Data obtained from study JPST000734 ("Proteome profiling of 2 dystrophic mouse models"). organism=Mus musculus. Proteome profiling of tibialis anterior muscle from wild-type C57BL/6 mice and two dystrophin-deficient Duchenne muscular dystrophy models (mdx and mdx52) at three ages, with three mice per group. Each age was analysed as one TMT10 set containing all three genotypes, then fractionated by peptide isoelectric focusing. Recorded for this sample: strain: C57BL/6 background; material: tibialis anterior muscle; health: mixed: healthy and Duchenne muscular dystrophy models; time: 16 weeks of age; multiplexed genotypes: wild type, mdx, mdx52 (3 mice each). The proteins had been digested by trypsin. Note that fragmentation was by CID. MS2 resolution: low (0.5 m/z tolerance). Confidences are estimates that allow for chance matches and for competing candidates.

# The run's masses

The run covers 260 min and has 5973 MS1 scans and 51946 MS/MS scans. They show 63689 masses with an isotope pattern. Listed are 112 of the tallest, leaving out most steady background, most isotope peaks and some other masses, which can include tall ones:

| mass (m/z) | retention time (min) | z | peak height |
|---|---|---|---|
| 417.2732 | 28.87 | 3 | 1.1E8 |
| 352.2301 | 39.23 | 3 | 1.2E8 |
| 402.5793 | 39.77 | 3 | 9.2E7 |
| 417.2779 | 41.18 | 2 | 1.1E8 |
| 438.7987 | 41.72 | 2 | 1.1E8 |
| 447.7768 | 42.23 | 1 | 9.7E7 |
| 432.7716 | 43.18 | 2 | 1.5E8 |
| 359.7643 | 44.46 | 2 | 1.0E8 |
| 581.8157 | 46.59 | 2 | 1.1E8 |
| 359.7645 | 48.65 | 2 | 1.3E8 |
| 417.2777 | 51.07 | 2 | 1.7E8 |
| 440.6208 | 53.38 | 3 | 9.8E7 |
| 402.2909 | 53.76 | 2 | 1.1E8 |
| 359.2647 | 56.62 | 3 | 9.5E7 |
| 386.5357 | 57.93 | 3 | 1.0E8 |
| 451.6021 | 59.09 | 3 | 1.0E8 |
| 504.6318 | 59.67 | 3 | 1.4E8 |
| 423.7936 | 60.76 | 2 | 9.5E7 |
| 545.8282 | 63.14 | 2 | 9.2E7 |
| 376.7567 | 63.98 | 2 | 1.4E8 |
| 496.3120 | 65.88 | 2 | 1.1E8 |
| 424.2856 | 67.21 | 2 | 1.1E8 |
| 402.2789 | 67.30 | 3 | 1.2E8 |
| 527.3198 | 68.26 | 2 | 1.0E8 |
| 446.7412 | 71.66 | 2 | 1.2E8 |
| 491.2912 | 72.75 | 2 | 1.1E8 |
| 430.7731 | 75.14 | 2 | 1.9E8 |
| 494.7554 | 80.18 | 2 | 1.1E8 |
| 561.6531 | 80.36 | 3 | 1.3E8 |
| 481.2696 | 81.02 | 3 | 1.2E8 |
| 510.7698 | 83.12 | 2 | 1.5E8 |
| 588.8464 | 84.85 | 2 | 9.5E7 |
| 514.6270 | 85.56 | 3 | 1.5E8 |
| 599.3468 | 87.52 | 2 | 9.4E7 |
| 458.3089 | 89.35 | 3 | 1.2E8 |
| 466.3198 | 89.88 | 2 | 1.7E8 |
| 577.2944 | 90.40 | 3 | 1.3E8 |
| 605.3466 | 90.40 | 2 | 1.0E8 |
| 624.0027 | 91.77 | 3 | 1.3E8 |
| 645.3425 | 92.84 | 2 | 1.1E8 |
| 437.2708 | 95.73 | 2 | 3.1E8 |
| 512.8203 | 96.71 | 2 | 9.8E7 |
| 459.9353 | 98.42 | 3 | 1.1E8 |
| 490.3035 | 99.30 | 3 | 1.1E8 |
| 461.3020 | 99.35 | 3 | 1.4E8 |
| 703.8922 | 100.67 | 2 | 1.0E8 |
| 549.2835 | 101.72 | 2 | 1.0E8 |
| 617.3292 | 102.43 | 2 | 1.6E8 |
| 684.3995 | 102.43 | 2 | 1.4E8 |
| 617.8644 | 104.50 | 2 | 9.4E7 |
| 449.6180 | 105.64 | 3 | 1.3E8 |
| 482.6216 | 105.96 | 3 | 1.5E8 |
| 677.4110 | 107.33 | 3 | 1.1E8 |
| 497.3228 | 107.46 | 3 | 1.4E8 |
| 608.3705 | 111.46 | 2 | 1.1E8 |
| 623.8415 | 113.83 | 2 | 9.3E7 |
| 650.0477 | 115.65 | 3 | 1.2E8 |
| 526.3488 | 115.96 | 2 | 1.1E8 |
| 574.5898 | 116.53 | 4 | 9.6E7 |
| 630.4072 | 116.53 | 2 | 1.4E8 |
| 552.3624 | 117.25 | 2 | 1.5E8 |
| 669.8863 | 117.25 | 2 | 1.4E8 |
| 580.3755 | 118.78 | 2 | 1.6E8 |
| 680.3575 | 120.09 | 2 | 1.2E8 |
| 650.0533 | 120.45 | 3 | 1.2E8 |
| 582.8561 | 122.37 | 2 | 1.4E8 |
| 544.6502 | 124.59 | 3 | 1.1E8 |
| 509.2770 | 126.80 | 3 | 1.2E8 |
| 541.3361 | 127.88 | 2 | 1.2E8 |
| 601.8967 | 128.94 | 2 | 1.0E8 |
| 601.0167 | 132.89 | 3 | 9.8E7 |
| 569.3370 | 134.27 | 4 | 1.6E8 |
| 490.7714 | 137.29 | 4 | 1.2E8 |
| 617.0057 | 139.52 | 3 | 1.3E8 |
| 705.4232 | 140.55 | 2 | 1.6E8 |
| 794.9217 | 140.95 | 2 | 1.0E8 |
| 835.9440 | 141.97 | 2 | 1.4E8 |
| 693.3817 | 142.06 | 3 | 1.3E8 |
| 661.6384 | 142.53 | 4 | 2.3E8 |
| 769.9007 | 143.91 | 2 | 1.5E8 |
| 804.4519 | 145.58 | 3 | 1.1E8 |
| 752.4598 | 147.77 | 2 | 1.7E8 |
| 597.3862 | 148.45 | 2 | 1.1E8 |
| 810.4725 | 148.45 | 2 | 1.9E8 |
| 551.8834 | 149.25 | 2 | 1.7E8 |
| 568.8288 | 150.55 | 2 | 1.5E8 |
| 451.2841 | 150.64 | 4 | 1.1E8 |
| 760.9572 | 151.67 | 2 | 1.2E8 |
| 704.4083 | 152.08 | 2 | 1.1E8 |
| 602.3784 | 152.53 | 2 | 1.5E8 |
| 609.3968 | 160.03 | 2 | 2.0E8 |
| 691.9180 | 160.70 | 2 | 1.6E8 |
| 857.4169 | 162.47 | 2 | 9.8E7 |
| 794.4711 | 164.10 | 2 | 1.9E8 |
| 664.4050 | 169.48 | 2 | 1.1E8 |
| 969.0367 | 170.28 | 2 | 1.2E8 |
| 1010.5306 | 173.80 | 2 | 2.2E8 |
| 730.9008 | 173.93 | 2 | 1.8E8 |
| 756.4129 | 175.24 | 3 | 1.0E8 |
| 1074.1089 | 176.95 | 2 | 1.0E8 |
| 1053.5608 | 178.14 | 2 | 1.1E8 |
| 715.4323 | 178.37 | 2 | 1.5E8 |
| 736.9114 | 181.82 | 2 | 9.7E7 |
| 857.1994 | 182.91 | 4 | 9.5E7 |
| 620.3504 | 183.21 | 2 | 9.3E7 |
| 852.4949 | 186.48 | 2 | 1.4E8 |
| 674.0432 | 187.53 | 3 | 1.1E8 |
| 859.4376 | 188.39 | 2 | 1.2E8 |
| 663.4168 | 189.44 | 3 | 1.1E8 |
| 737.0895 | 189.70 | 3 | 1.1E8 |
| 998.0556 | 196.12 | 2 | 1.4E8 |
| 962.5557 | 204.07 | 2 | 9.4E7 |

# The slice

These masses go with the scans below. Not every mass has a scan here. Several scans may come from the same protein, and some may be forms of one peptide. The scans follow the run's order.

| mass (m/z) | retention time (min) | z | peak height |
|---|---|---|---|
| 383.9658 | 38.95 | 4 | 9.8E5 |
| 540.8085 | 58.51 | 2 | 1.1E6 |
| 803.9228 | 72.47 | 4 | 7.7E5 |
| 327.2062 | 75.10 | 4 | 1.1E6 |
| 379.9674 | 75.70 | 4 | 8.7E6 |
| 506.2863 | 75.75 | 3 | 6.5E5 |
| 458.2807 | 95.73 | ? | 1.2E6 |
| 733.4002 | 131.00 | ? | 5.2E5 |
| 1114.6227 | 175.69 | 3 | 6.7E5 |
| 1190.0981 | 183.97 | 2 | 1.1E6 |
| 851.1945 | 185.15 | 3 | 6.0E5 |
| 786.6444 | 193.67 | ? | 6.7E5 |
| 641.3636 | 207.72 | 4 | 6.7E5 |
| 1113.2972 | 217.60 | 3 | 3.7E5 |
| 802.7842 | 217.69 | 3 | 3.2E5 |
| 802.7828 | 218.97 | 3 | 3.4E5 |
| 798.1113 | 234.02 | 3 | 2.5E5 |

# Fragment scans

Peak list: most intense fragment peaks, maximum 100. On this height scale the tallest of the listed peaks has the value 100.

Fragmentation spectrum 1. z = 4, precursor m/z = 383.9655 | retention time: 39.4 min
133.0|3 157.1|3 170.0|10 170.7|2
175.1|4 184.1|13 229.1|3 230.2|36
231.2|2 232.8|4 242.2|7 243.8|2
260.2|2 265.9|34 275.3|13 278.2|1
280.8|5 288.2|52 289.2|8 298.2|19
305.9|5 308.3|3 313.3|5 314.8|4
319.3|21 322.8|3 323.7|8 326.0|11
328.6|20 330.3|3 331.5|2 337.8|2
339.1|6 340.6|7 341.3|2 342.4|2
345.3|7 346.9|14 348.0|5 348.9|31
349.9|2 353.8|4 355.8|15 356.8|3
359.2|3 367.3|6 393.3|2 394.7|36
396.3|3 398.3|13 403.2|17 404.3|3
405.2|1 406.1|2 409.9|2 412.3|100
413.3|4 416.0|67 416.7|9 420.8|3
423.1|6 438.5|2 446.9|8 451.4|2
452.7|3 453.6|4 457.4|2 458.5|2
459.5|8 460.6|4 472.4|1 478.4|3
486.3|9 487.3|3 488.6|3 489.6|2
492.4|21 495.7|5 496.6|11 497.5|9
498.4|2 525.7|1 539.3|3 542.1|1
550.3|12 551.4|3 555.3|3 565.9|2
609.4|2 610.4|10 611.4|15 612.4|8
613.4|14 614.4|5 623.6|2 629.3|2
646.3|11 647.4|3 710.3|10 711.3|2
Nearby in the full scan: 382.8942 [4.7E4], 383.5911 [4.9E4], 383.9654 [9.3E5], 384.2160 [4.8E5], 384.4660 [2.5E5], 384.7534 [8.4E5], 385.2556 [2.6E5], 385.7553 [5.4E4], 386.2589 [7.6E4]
Putative peptide: [+229.1629]-HK[+229.1629]VC[+57.0215]M[+15.9949]DLR
Estimated confidence: confident
Competing matches: -
From: Troponin I, fast skeletal muscle (Tnni2, P13412)
Ions assigned: 175.1 (y1) | 288.2 (y2) | 403.2 (y3) | 550.3 (y4) | 710.3 (y5) | 355.8 (y5(2+)) | 367.3 (b1) | 184.1 (b1(2+)) | 412.3 (b3(2+)) | 492.4 (b4(2+)) | 416.0 (b6(3+)) | 404.3 (y3 13C) | 551.4 (y4 13C) | 711.3 (y5 13C)

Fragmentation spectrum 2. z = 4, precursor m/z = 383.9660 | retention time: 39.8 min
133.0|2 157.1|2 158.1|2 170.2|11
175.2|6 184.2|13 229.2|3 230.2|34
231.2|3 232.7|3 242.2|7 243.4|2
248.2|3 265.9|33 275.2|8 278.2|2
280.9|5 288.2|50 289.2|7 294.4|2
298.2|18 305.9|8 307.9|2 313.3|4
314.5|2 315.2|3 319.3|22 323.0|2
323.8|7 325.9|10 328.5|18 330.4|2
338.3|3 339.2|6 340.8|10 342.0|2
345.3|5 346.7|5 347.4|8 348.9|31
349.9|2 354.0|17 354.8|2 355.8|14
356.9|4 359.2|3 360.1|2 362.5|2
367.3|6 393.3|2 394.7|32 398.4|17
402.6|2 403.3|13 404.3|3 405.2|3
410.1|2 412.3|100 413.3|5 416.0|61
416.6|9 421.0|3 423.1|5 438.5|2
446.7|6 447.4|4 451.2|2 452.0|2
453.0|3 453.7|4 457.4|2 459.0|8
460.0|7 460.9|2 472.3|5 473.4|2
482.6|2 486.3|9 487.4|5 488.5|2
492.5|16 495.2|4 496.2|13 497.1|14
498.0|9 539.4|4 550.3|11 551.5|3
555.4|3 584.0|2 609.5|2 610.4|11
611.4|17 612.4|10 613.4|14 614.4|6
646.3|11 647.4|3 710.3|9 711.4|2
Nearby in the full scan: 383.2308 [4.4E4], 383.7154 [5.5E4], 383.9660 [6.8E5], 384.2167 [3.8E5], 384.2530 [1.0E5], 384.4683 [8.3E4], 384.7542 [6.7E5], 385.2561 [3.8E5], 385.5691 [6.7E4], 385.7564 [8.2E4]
Same precursor as scan 1 and at about the same time. The peaks in common include that scan's b4(2+), b6(3+), y1, y2, y3, y4, y5 and y5(2+).
Putative peptide: [+229.1629]-HK[+229.1629]VC[+57.0215]M[+15.9949]DLR
Estimated confidence: confident
Competing matches: -
From: Troponin I, fast skeletal muscle (Tnni2, P13412)
Ions assigned: 175.2 (y1) | 288.2 (y2) | 403.3 (y3) | 550.3 (y4) | 710.3 (y5) | 355.8 (y5(2+)) | 367.3 (b1) | 184.2 (b1(2+)) | 412.3 (b3(2+)) | 492.5 (b4(2+)) | 416.0 (b6(3+)) | 404.3 (y3 13C) | 711.4 (y5 13C)

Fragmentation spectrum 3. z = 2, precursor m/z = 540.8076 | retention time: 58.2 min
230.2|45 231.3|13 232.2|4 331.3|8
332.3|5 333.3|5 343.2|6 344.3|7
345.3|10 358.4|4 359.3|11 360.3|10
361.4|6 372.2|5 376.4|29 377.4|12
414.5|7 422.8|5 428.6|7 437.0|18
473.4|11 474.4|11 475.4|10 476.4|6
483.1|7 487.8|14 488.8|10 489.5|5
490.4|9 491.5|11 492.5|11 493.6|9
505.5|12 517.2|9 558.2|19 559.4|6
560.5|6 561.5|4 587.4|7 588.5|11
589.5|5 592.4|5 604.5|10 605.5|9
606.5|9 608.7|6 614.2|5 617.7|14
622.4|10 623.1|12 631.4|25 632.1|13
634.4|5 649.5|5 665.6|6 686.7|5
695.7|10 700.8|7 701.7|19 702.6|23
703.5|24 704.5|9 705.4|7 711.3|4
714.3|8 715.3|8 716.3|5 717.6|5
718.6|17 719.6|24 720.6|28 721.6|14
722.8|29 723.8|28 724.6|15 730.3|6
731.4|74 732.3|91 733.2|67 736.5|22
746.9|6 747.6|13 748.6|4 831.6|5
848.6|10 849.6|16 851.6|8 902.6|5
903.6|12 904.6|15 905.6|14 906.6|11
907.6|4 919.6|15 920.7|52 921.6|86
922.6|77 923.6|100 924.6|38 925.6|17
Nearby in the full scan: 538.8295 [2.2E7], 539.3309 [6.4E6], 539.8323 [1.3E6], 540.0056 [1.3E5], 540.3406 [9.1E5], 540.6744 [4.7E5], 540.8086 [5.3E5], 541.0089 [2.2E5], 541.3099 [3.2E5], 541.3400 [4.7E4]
Putative peptide: [+229.1629]-MDLLFGR
Estimated confidence: fairly confident
Competing matches: -
From: Charged multivesicular body protein 2a (Chmp2a, Q9DB34)
Ions assigned: 720.6 (y6) | 702.6 (b4) | 849.6 (b5) | 831.6 (b5-H2O) | 721.6 (y6 13C)

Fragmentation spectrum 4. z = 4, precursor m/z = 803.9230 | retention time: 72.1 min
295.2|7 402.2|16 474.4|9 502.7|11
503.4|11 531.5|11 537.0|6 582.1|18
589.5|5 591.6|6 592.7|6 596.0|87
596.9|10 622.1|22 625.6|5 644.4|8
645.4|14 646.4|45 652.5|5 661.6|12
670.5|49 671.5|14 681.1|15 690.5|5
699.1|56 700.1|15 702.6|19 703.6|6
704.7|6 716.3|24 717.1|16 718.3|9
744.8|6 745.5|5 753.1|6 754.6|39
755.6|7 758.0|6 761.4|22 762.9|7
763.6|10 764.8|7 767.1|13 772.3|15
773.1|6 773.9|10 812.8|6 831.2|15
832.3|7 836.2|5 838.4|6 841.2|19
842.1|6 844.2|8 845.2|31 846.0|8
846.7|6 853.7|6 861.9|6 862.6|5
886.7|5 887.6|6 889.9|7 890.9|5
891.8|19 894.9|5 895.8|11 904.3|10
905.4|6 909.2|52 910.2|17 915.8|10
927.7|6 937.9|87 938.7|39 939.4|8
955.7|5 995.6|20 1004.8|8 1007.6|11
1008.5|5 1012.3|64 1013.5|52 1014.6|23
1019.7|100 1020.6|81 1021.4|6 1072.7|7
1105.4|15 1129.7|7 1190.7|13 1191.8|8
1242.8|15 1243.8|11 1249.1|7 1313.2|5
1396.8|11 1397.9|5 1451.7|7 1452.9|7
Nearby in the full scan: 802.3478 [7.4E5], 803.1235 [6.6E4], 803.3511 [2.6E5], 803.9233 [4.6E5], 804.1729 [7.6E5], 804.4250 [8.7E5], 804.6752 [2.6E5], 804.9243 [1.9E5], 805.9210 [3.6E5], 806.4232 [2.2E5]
Putative peptide: [+229.1629]-M[+15.9949]SINAEDVVVGDLVEVK[+100.0160]GGDRIPADLR
Estimated confidence: leaning
Competing matches: -
From: Sodium/potassium-transporting ATPase subunit alpha-1 (Atp1a1, Q8VDN2), if the peptide is right
Ions assigned: 474.4 (y4) | 1012.3 (y9) | 1396.8 (y12) | 699.1 (y12(2+)) | 763.6 (y13(2+)) | 670.5 (y18(3+)) | 1105.4 (b8) | 681.1 (b11(2+)) | 909.2 (b15(2+)) | 1072.7 (b17(2+)) | 1129.7 (b19(2+)) | 937.9 (b24(3+)) | 995.6 (y9-NH3) | 754.6 (y13-H2O(2+)) | 1397.9 (y12 13C)

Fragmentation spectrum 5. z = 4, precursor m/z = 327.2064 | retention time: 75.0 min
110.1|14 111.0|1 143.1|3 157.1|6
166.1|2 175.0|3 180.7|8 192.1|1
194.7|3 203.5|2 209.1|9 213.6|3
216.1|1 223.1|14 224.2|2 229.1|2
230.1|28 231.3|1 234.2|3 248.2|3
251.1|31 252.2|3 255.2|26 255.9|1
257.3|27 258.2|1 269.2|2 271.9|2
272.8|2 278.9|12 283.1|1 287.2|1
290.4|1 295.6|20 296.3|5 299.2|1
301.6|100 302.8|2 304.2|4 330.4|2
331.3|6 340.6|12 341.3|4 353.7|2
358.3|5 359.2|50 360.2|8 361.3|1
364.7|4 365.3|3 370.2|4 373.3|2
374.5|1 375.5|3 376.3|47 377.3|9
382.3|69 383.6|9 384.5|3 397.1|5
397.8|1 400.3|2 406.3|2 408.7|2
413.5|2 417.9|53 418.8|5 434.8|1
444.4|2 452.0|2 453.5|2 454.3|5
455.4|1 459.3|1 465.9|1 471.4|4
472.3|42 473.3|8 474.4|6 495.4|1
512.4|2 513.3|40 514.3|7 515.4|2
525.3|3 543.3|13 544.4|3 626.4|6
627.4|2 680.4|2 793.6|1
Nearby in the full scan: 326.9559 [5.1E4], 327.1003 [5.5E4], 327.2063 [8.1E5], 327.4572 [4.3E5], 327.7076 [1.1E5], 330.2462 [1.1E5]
Putative peptide: [+229.1629]-ELAHIHK[+229.1629]
Estimated confidence: confident
Competing matches: -
From: Myosin-binding protein H (Mybph, P70402)
Ions assigned: 376.3 (y1) | 513.3 (y2) | 257.3 (y2(2+)) | 626.4 (y3) | 382.3 (y4(2+)) | 255.2 (y4(3+)) | 417.9 (y5(2+)) | 278.9 (y5(3+)) | 359.2 (b1) | 472.3 (b2) | 543.3 (b3) | 340.6 (b4(2+)) | 358.3 (y1-H2O) | 454.3 (b2-H2O) | 525.3 (b3-H2O) | 110.1 (imm. H) | 360.2 (b1 13C) | 377.3 (y1 13C) | 455.4 (b2-H2O 13C) | 473.3 (b2 13C) | 514.3 (y2 13C) | 544.4 (b3 13C) | 627.4 (y3 13C)

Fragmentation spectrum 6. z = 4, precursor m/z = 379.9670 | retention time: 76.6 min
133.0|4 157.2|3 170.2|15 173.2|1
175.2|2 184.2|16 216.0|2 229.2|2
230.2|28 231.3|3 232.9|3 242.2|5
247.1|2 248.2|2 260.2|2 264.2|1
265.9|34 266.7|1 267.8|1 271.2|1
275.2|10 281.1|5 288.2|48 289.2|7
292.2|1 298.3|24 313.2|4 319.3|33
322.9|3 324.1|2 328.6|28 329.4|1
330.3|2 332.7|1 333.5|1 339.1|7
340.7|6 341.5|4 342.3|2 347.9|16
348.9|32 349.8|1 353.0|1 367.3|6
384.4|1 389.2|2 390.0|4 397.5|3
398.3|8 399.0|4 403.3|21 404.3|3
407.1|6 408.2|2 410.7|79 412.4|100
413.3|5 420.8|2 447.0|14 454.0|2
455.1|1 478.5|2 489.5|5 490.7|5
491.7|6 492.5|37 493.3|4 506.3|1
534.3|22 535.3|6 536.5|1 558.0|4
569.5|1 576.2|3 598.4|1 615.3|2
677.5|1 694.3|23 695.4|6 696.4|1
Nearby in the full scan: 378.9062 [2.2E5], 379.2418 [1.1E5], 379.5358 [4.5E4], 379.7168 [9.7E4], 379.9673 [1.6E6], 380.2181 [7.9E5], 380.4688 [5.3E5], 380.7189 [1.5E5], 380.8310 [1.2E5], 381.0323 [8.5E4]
Relative to scan 1, this peptide measures about 15.99 Da lighter. Recurring here: scan 1's b1, b1(2+), b3(2+), b4(2+), y1, y2 and y3. Moved by the same mass, divided by the ion's charge: scan 1's b6(3+) to 410.7, y4 to 534.3, y5 to 694.3, y5(2+) to 347.9.
Putative peptide: [+229.1629]-HK[+229.1629]VC[+57.0215]MDLR
Estimated confidence: confident
Competing matches: -
From: Troponin I, fast skeletal muscle (Tnni2, P13412)
Ions assigned: 175.2 (y1) | 288.2 (y2) | 403.3 (y3) | 534.3 (y4) | 694.3 (y5) | 347.9 (y5(2+)) | 367.3 (b1) | 184.2 (b1(2+)) | 412.4 (b3(2+)) | 492.5 (b4(2+)) | 328.6 (b4(3+)) | 558.0 (b5(2+)) | 410.7 (b6(3+)) | 157.2 (y1-H2O) | 404.3 (y3 13C) | 535.3 (y4 13C) | 695.4 (y5 13C)

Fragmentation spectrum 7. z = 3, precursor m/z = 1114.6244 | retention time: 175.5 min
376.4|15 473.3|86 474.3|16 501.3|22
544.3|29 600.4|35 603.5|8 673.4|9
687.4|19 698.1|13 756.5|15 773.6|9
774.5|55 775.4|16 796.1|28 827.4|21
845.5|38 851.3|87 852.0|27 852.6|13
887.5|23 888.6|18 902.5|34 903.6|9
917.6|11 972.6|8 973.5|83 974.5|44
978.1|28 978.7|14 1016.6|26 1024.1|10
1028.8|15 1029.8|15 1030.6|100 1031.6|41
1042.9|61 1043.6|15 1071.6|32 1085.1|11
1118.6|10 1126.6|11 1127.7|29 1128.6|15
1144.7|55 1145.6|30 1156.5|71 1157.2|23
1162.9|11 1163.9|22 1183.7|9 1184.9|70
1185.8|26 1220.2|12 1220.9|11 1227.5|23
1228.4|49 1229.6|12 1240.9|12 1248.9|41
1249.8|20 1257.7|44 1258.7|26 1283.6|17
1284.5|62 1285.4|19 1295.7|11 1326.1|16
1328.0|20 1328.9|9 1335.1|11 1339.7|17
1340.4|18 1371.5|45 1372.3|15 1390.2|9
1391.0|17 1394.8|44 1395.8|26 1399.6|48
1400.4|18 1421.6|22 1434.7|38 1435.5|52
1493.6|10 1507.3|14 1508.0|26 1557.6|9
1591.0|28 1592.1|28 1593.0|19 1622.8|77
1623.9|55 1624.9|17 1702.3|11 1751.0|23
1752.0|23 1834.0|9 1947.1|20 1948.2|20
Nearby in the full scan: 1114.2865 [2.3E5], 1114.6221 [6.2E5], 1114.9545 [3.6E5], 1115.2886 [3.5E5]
Putative peptide: [+229.1629]-VTAVSSAGAGPPAVLDQPVHIQEITEAPK[+229.1629] at M+1
Estimated confidence: tentative
Competing matches: [+229.1629]-VTAVSSAGAGPPAVLDQ[+0.9840]PVHIQEITEAPK[+229.1629] - doubtful
The extra dalton could be deamidation or an isotope peak.
From: Myosin-binding protein H (Mybph, P70402), if the peptide is right
Ions assigned for the first candidate: 376.4 (y1) | 473.3 (y2) | 544.3 (y3) | 673.4 (y4) | 887.5 (y6) | 1016.6 (y7) | 1144.7 (y8) | 1257.7 (y9) | 1591.0 (y12) | 796.1 (y12(2+)) | 1834.0 (y14) | 917.6 (y14(2+)) | 1156.5 (y19(2+)) | 1184.9 (y20(2+)) | 1220.2 (y21(2+)) | 1248.9 (y22(2+)) | 1328.0 (y24(2+)) | 1371.5 (y25(2+)) | 501.3 (b3) | 600.4 (b4) | 687.4 (b5) | 845.5 (b7) | 902.5 (b8) | 973.5 (b9) | 1030.6 (b10) | 1127.7 (b11) | 1295.7 (b13) | 1508.0 (b15) | 1622.8 (b16) | 1751.0 (b17) | 1042.9 (b20(2+)) | 1227.5 (b23(2+)) | 1399.6 (b26(2+)) | 1434.7 (b27(2+)) | 827.4 (b7-H2O) | 698.1 (b14(2+) or y10(2+)) | 756.5 (b6-H2O or y5-H2O) | 774.5 (y5 or b6) | 1284.5 (y23(2+) or b24(2+)) | 1394.8 (y10 or b14) | 1947.1 (y15 or b19) | 474.3 (y2 13C) | 903.6 (b8 13C) | 974.5 (b9 13C) | 1031.6 (b10 13C) | 1128.6 (b11 13C) | 1145.6 (y8 13C) | 1258.7 (y9 13C) | 1592.1 (y12 13C) | 1623.9 (b16 13C) | 1752.0 (b17 13C)

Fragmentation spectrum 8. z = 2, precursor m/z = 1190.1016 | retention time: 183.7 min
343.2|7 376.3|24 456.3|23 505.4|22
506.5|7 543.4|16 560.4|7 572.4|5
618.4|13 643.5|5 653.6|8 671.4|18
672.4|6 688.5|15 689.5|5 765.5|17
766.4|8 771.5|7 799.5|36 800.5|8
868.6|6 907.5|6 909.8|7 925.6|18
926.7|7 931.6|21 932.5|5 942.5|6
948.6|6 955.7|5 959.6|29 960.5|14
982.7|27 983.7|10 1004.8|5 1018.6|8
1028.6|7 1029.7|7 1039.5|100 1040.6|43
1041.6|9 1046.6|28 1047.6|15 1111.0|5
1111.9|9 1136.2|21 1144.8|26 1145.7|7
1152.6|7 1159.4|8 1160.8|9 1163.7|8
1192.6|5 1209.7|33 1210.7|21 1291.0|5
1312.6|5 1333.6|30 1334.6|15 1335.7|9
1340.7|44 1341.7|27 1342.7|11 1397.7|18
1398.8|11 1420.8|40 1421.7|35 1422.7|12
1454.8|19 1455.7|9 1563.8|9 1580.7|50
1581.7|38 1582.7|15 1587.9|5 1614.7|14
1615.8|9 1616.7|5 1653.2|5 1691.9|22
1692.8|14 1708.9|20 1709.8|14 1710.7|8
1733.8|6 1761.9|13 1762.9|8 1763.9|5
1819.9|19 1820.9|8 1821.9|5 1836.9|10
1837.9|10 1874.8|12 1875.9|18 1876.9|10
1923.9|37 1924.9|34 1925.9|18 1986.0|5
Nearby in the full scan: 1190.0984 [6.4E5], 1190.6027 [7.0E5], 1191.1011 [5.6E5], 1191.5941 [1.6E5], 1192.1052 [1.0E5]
Putative peptide: [+229.1629]-LLSQQC[+57.0215]SYMGGC[+57.0215]FLEK[+229.1629]
Estimated confidence: confident
Competing matches: -
From: Sarcalumenin (Srl, Q7TQ48)
Ions assigned: 376.3 (y1) | 505.4 (y2) | 618.4 (y3) | 765.5 (y4) | 925.6 (y5) | 982.7 (y6) | 1039.5 (y7) | 1333.6 (y9) | 1420.8 (y10) | 1580.7 (y11) | 1708.9 (y12) | 1836.9 (y13) | 1923.9 (y14) | 343.2 (b1) | 456.3 (b2) | 543.4 (b3) | 671.4 (b4) | 799.5 (b5) | 959.6 (b6) | 1046.6 (b7) | 1209.7 (b8) | 1340.7 (b9) | 1397.7 (b10) | 1454.8 (b11) | 1614.7 (b12) | 1761.9 (b13) | 1874.8 (b14) | 907.5 (y5-H2O) | 1152.6 (y8-H2O) | 1563.8 (y11-NH3) | 1691.9 (y12-NH3) | 1819.9 (y13-NH3) | 653.6 (b4-H2O) | 942.5 (b6-NH3) | 1028.6 (b7-H2O) | 1192.6 (b8-NH3) | 1986.0 (b15-H2O) | 643.5 (a4) | 771.5 (a5) | 931.6 (a6) | 1018.6 (a7) | 506.5 (y2 13C) | 672.4 (b4 13C) | 766.4 (y4 13C) | 800.5 (b5 13C) | 926.7 (y5 13C) | 960.5 (b6 13C) | 983.7 (y6 13C) | 1040.6 (y7 13C) | 1047.6 (b7 13C) | 1210.7 (b8 13C) | 1334.6 (y9 13C) | 1341.7 (b9 13C) | 1398.8 (b10 13C) | 1421.7 (y10 13C) | 1455.7 (b11 13C) | 1581.7 (y11 13C) | 1615.8 (b12 13C) | 1692.8 (y12-NH3 13C) | 1709.8 (y12 13C) | 1762.9 (b13 13C) | 1820.9 (y13-NH3 13C) | 1837.9 (y13 13C) | 1924.9 (y14 13C)

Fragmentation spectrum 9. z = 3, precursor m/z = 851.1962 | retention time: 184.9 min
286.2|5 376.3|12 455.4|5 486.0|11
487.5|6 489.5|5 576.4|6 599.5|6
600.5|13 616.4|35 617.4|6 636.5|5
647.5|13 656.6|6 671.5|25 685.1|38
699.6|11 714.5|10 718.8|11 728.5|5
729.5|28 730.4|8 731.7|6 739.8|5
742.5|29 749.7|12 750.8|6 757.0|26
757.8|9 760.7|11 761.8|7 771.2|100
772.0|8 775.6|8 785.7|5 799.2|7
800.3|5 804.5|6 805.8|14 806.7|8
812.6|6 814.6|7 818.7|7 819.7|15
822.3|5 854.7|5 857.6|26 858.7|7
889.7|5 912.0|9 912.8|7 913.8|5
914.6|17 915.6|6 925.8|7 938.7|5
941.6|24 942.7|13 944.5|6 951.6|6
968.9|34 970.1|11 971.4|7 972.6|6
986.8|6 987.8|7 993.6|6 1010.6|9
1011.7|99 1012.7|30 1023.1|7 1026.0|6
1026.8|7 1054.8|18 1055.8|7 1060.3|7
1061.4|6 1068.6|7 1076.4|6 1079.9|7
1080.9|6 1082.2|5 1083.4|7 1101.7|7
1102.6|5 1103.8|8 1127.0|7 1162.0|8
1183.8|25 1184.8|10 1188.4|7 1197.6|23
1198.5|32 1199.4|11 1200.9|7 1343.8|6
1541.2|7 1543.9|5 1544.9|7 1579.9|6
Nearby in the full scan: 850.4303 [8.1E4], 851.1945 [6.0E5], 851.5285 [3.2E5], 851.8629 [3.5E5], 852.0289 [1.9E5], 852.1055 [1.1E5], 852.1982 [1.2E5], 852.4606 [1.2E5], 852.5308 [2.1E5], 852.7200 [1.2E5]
Putative peptide: [+229.1629]-ASIDILVIEK[+229.1629]PGPPSSIK[+229.1629]
Estimated confidence: confident
Competing matches: -
From: Myosin-binding protein H (Mybph, P70402)
Ions assigned: 376.3 (y1) | 489.5 (y2) | 576.4 (y3) | 760.7 (y5) | 857.6 (y6) | 914.6 (y7) | 1011.7 (y8) | 685.1 (y9(2+)) | 749.7 (y10(2+)) | 912.0 (y13(2+)) | 968.9 (y14(2+)) | 616.4 (b4) | 729.5 (b5) | 941.6 (b7) | 1054.8 (b8) | 1183.8 (b9) | 1541.2 (b10) | 771.2 (b10(2+)) | 819.7 (b11(2+)) | 742.5 (y5-H2O) | 814.6 (a6) | 617.4 (b4 13C) | 730.4 (b5 13C) | 858.7 (y6 13C) | 915.6 (y7 13C) | 942.7 (b7 13C) | 1012.7 (y8 13C) | 1055.8 (b8 13C) | 1184.8 (b9 13C)

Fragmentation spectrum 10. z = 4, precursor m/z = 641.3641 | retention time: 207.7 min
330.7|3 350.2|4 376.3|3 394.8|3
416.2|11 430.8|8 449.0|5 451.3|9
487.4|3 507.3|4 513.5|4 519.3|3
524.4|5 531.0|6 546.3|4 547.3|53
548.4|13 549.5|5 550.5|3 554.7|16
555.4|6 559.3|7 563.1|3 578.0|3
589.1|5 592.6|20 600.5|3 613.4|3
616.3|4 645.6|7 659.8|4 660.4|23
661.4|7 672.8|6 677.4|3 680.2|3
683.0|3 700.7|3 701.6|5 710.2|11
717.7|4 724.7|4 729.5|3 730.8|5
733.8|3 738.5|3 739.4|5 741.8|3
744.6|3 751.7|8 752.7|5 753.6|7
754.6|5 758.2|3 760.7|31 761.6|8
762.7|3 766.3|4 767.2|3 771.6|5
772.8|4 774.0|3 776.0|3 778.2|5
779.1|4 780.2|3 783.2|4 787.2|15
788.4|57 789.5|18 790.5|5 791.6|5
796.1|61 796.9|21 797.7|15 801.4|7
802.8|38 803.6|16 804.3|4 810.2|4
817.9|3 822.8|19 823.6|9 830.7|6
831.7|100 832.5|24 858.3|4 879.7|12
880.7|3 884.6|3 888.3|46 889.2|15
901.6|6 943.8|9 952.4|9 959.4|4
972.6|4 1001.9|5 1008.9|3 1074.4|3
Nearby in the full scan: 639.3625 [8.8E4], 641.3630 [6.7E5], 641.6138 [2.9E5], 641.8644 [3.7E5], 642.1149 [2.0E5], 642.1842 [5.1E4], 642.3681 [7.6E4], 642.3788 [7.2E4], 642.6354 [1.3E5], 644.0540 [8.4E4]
Putative peptide: [+229.1629]-SVMLQIAATELEK[+229.1629]EE[+14.0157]SRR
Estimated confidence: leaning
Competing matches: [+229.1629]-SVMLQIAATELEK[+229.1629]EESR[+14.0157]R - doubtful
Positional isomers that this scan does not fully resolve.
From: Troponin I, fast skeletal muscle (Tnni2, P13412), if the peptide is right
Ions assigned for the first candidate: 710.2 (y9(2+)) | 760.7 (y10(2+)) | 796.1 (y11(2+)) | 831.7 (y12(2+)) | 554.7 (y12(3+)) | 888.3 (y13(2+)) | 592.6 (y13(3+)) | 952.4 (y14(2+)) | 416.2 (b2) | 547.3 (b3) | 660.4 (b4) | 788.4 (b5) | 901.6 (b6) | 451.3 (b6(2+)) | 972.6 (b7) | 787.2 (y11-H2O(2+)) | 548.4 (b3 13C) | 661.4 (b4 13C) | 789.5 (b5 13C)

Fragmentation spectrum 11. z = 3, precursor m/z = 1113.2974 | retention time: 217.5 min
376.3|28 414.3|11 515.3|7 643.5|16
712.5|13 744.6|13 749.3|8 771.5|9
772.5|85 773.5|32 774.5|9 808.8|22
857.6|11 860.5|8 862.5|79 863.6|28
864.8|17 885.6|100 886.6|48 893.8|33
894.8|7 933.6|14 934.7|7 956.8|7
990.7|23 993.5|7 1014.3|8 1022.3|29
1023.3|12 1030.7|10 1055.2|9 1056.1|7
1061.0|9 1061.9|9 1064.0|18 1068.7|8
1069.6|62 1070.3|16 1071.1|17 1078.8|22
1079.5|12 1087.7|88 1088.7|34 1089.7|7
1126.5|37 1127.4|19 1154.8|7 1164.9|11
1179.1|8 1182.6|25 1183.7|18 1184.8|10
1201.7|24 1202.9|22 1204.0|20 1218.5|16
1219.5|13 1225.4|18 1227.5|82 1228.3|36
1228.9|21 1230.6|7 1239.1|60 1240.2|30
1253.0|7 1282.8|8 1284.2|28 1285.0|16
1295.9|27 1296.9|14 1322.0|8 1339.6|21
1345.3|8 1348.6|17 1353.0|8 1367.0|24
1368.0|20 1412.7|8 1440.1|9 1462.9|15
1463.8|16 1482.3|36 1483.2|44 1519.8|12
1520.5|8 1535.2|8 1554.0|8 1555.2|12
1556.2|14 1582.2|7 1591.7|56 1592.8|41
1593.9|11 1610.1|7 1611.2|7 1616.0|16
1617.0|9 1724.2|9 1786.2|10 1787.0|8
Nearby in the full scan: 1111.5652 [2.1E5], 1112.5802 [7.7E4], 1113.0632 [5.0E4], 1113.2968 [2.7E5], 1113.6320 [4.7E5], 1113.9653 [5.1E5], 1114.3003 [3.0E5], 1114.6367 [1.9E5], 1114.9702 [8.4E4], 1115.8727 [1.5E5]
Putative peptide: [+229.1629]-AITQELPSLLGSIGLGK[+229.1629]NPGAPNC[+57.0215]DK[+229.1629]
Estimated confidence: confident
Competing matches: -
From: Sarcalumenin (Srl, Q7TQ48)
Ions assigned: 376.3 (y1) | 862.5 (y5) | 933.6 (y6) | 990.7 (y7) | 1087.7 (y8) | 1201.7 (y9) | 1616.0 (y11) | 808.8 (y11(2+)) | 1786.2 (y13) | 893.8 (y13(2+)) | 993.5 (y15(2+)) | 1022.3 (y16(2+)) | 1078.8 (y17(2+)) | 1179.1 (y19(2+)) | 1227.5 (y20(2+)) | 1284.2 (y21(2+)) | 1348.6 (y22(2+)) | 1462.9 (y24(2+)) | 1519.8 (y25(2+)) | 414.3 (b2) | 643.5 (b4) | 772.5 (b5) | 885.6 (b6) | 1295.9 (b10) | 1353.0 (b11) | 1610.1 (b14) | 1126.5 (b18(2+)) | 1239.1 (b21(2+)) | 1482.3 (b25(2+)) | 744.6 (a5) | 1154.8 (a9) | 773.5 (b5 13C) | 863.6 (y5 13C) | 886.6 (b6 13C) | 934.7 (y6 13C) | 1088.7 (y8 13C) | 1202.9 (y9 13C) | 1296.9 (b10 13C) | 1611.2 (b14 13C) | 1617.0 (y11 13C) | 1787.0 (y13 13C)

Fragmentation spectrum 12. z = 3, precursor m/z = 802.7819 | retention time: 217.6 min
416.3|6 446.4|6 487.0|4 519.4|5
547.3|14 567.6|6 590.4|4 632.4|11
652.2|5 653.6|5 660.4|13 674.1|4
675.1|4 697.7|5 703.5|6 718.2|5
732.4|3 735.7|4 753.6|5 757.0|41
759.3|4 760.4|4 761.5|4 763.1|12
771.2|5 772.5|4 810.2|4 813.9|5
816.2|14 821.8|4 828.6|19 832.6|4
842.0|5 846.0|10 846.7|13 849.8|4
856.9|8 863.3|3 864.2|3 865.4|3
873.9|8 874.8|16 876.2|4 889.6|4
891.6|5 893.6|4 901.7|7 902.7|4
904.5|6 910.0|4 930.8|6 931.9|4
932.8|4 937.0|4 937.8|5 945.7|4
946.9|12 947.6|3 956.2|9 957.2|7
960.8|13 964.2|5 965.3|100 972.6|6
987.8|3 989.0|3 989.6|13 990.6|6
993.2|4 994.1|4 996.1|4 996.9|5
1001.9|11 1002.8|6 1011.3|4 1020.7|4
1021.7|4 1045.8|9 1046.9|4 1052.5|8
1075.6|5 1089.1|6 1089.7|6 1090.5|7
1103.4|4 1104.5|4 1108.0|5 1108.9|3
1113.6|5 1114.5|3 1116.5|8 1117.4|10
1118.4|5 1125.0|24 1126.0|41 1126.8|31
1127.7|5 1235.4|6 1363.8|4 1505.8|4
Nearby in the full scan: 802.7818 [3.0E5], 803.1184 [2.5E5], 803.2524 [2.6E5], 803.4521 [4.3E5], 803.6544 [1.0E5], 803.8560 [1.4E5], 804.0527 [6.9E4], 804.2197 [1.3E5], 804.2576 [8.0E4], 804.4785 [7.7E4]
Putative peptide: [+229.1629]-SVMLQIAATELEK[+229.1629]EE[+14.0157]SR
Estimated confidence: tentative
Competing matches: [+229.1629]-SVMLQIAATELEK[+229.1629]E[+14.0157]ESR - doubtful
Positional isomers that this scan does not fully resolve.
From: Troponin I, fast skeletal muscle (Tnni2, P13412)
Ions assigned for the first candidate: 891.6 (y5) | 1363.8 (y9) | 1505.8 (y11) | 996.1 (y15(2+)) | 1045.8 (y16(2+)) | 416.3 (b2) | 547.3 (b3) | 660.4 (b4) | 972.6 (b7) | 1001.9 (b14(2+)) | 519.4 (a3) | 1116.5 (b16(2+) or y7-NH3)

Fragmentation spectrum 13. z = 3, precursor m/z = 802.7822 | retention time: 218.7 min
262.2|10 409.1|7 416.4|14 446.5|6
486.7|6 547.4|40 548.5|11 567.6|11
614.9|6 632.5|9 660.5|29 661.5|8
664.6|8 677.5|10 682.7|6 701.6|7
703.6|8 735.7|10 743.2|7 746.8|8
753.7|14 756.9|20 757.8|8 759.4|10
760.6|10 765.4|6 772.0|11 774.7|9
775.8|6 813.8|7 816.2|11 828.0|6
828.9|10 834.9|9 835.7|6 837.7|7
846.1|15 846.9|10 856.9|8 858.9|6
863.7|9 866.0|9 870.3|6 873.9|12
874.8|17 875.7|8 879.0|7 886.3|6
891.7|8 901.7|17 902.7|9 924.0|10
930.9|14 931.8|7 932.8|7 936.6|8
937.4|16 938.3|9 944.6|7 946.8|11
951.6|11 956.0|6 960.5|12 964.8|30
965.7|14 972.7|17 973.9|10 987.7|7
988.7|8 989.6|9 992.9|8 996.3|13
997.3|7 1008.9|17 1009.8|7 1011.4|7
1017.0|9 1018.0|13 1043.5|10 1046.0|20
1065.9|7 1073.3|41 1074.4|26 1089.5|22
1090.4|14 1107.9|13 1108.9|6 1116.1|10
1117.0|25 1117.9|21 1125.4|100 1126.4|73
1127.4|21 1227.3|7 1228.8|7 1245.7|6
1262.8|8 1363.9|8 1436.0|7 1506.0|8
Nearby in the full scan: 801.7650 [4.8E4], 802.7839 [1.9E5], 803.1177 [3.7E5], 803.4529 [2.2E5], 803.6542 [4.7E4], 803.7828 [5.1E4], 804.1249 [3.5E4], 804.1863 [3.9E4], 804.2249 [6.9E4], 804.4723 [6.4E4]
Putative peptide: [+229.1629]-SVMLQIAATELEK[+229.1629]E[+14.0157]ESR
Estimated confidence: tentative
Competing matches: [+229.1629]-SVMLQIAATELEK[+229.1629]EE[+14.0157]SR - doubtful; [+229.1629]-SVMLQIAATE[+14.0157]LEK[+229.1629]EESR - doubtful; [+229.1629]-SVMLQIAATELE[+14.0157]K[+229.1629]EESR - doubtful
Positional isomers that this scan does not fully resolve.
From: Troponin I, fast skeletal muscle (Tnni2, P13412)
Ions assigned for the first candidate: 262.2 (y2) | 891.7 (y5) | 446.5 (y5(2+)) | 567.6 (y7(2+)) | 1262.8 (y8) | 1363.9 (y9) | 682.7 (y9(2+)) | 1506.0 (y11) | 753.7 (y11(2+)) | 930.9 (y14(2+)) | 996.3 (y15(2+)) | 1046.0 (y16(2+)) | 416.4 (b2) | 547.4 (b3) | 660.5 (b4) | 901.7 (b6) | 972.7 (b7) | 937.4 (b13(2+)) | 1008.9 (b14(2+)) | 1073.3 (b15(2+)) | 1117.0 (b16(2+)) | 1107.9 (b16-H2O(2+)) | 548.5 (b3 13C) | 661.5 (b4 13C) | 902.7 (b6 13C) | 973.9 (b7 13C)

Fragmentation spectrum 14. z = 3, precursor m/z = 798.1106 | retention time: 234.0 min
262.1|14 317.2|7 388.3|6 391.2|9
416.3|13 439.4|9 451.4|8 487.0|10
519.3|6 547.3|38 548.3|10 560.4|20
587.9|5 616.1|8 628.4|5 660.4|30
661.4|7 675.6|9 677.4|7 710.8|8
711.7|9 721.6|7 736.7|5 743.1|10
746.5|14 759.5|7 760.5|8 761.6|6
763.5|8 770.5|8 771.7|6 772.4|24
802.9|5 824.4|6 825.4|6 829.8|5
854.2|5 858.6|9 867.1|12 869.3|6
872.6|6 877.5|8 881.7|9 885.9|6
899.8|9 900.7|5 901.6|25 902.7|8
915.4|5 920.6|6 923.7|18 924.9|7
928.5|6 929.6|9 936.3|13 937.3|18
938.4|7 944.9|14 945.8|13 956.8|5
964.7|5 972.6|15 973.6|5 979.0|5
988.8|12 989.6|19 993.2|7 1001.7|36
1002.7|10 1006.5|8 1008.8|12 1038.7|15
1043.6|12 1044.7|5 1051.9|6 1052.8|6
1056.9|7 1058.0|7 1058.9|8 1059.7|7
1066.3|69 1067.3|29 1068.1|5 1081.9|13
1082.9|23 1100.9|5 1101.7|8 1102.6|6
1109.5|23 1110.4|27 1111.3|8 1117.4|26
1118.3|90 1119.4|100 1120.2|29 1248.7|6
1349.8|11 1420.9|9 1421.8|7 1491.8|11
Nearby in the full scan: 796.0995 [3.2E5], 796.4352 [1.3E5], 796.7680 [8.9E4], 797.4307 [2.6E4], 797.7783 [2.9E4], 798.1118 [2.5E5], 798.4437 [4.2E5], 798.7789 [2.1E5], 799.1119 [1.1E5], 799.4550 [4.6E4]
Putative peptide: [+229.1629]-SVMLQIAATELEK[+229.1629]EESR
Estimated confidence: confident
Competing matches: -
From: Troponin I, fast skeletal muscle (Tnni2, P13412)
Ions assigned: 262.1 (y2) | 391.2 (y3) | 877.5 (y5) | 439.4 (y5(2+)) | 1006.5 (y6) | 560.4 (y7(2+)) | 1248.7 (y8) | 1349.8 (y9) | 675.6 (y9(2+)) | 1420.9 (y10) | 710.8 (y10(2+)) | 1491.8 (y11) | 746.5 (y11(2+)) | 802.9 (y12(2+)) | 867.1 (y13(2+)) | 923.7 (y14(2+)) | 1038.7 (y16(2+)) | 317.2 (b1) | 416.3 (b2) | 547.3 (b3) | 660.4 (b4) | 901.6 (b6) | 972.6 (b7) | 1043.6 (b8) | 937.3 (b13(2+)) | 1001.7 (b14(2+)) | 1066.3 (b15(2+)) | 1109.5 (b16(2+)) | 770.5 (b5-H2O) | 628.4 (b10-H2O(2+)) | 388.3 (a2) | 519.3 (a3) | 548.3 (b3 13C) | 661.4 (b4 13C) | 902.7 (b6 13C) | 973.6 (b7 13C) | 1044.7 (b8 13C) | 1421.8 (y10 13C)

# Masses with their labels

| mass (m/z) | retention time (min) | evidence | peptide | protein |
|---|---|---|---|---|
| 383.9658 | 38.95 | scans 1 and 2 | [+229.1629]-HK[+229.1629]VC[+57.0215]M[+15.9949]DLR | Tnni2 |
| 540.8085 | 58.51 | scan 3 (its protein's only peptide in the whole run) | [+229.1629]-MDLLFGR | Chmp2a (rests on one peptide) |
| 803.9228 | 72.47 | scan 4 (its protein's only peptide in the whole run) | [+229.1629]-M[+15.9949]SINAEDVVVGDLVEVK[+100.0160]GGDRIPADLR (uncertain) | Atp1a1, if the peptide is right (rests on one peptide) |
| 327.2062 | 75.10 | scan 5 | [+229.1629]-ELAHIHK[+229.1629] | Mybph |
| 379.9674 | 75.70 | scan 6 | [+229.1629]-HK[+229.1629]VC[+57.0215]MDLR | Tnni2 |
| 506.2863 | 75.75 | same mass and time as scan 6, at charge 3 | [+229.1629]-HK[+229.1629]VC[+57.0215]MDLR | Tnni2 |
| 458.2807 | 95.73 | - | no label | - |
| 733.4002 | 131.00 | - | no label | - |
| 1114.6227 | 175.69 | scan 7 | [+229.1629]-VTAVSSAGAGPPAVLDQPVHIQEITEAPK[+229.1629] at M+1 (only a guess) | Mybph, if the peptide is right |
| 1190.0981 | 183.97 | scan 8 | [+229.1629]-LLSQQC[+57.0215]SYMGGC[+57.0215]FLEK[+229.1629] | Srl |
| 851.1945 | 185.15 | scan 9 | [+229.1629]-ASIDILVIEK[+229.1629]PGPPSSIK[+229.1629] | Mybph |
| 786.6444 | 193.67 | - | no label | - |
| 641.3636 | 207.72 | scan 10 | [+229.1629]-SVMLQIAATELEK[+229.1629]EE[+14.0157]SRR (uncertain) | Tnni2, if the peptide is right |
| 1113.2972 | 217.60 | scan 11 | [+229.1629]-AITQELPSLLGSIGLGK[+229.1629]NPGAPNC[+57.0215]DK[+229.1629] | Srl |
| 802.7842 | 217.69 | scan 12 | [+229.1629]-SVMLQIAATELEK[+229.1629]EE[+14.0157]SR (site uncertain) | Tnni2 |
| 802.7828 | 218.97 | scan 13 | [+229.1629]-SVMLQIAATELEK[+229.1629]E[+14.0157]ESR (site uncertain) | Tnni2 |
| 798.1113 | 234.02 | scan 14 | [+229.1629]-SVMLQIAATELEK[+229.1629]EESR | Tnni2 |

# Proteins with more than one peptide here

- Scans 1, 2, 6, 12, 13 and 14: 2 peptides of Troponin I, fast skeletal muscle (Tnni2, P13412). These scans cover residues 20-36 and 131-138 of its 182 residues. Scan 10 may belong here too.
- Scans 5 and 9: 2 peptides of Myosin-binding protein H (Mybph, P70402). These scans cover residues 263-280 and 363-369 of its 483 residues. Scan 7 may belong here too.
- Scans 8 and 11: 2 peptides of Sarcalumenin (Srl, Q7TQ48). These scans cover residues 414-429 and 433-458 of its 472 residues.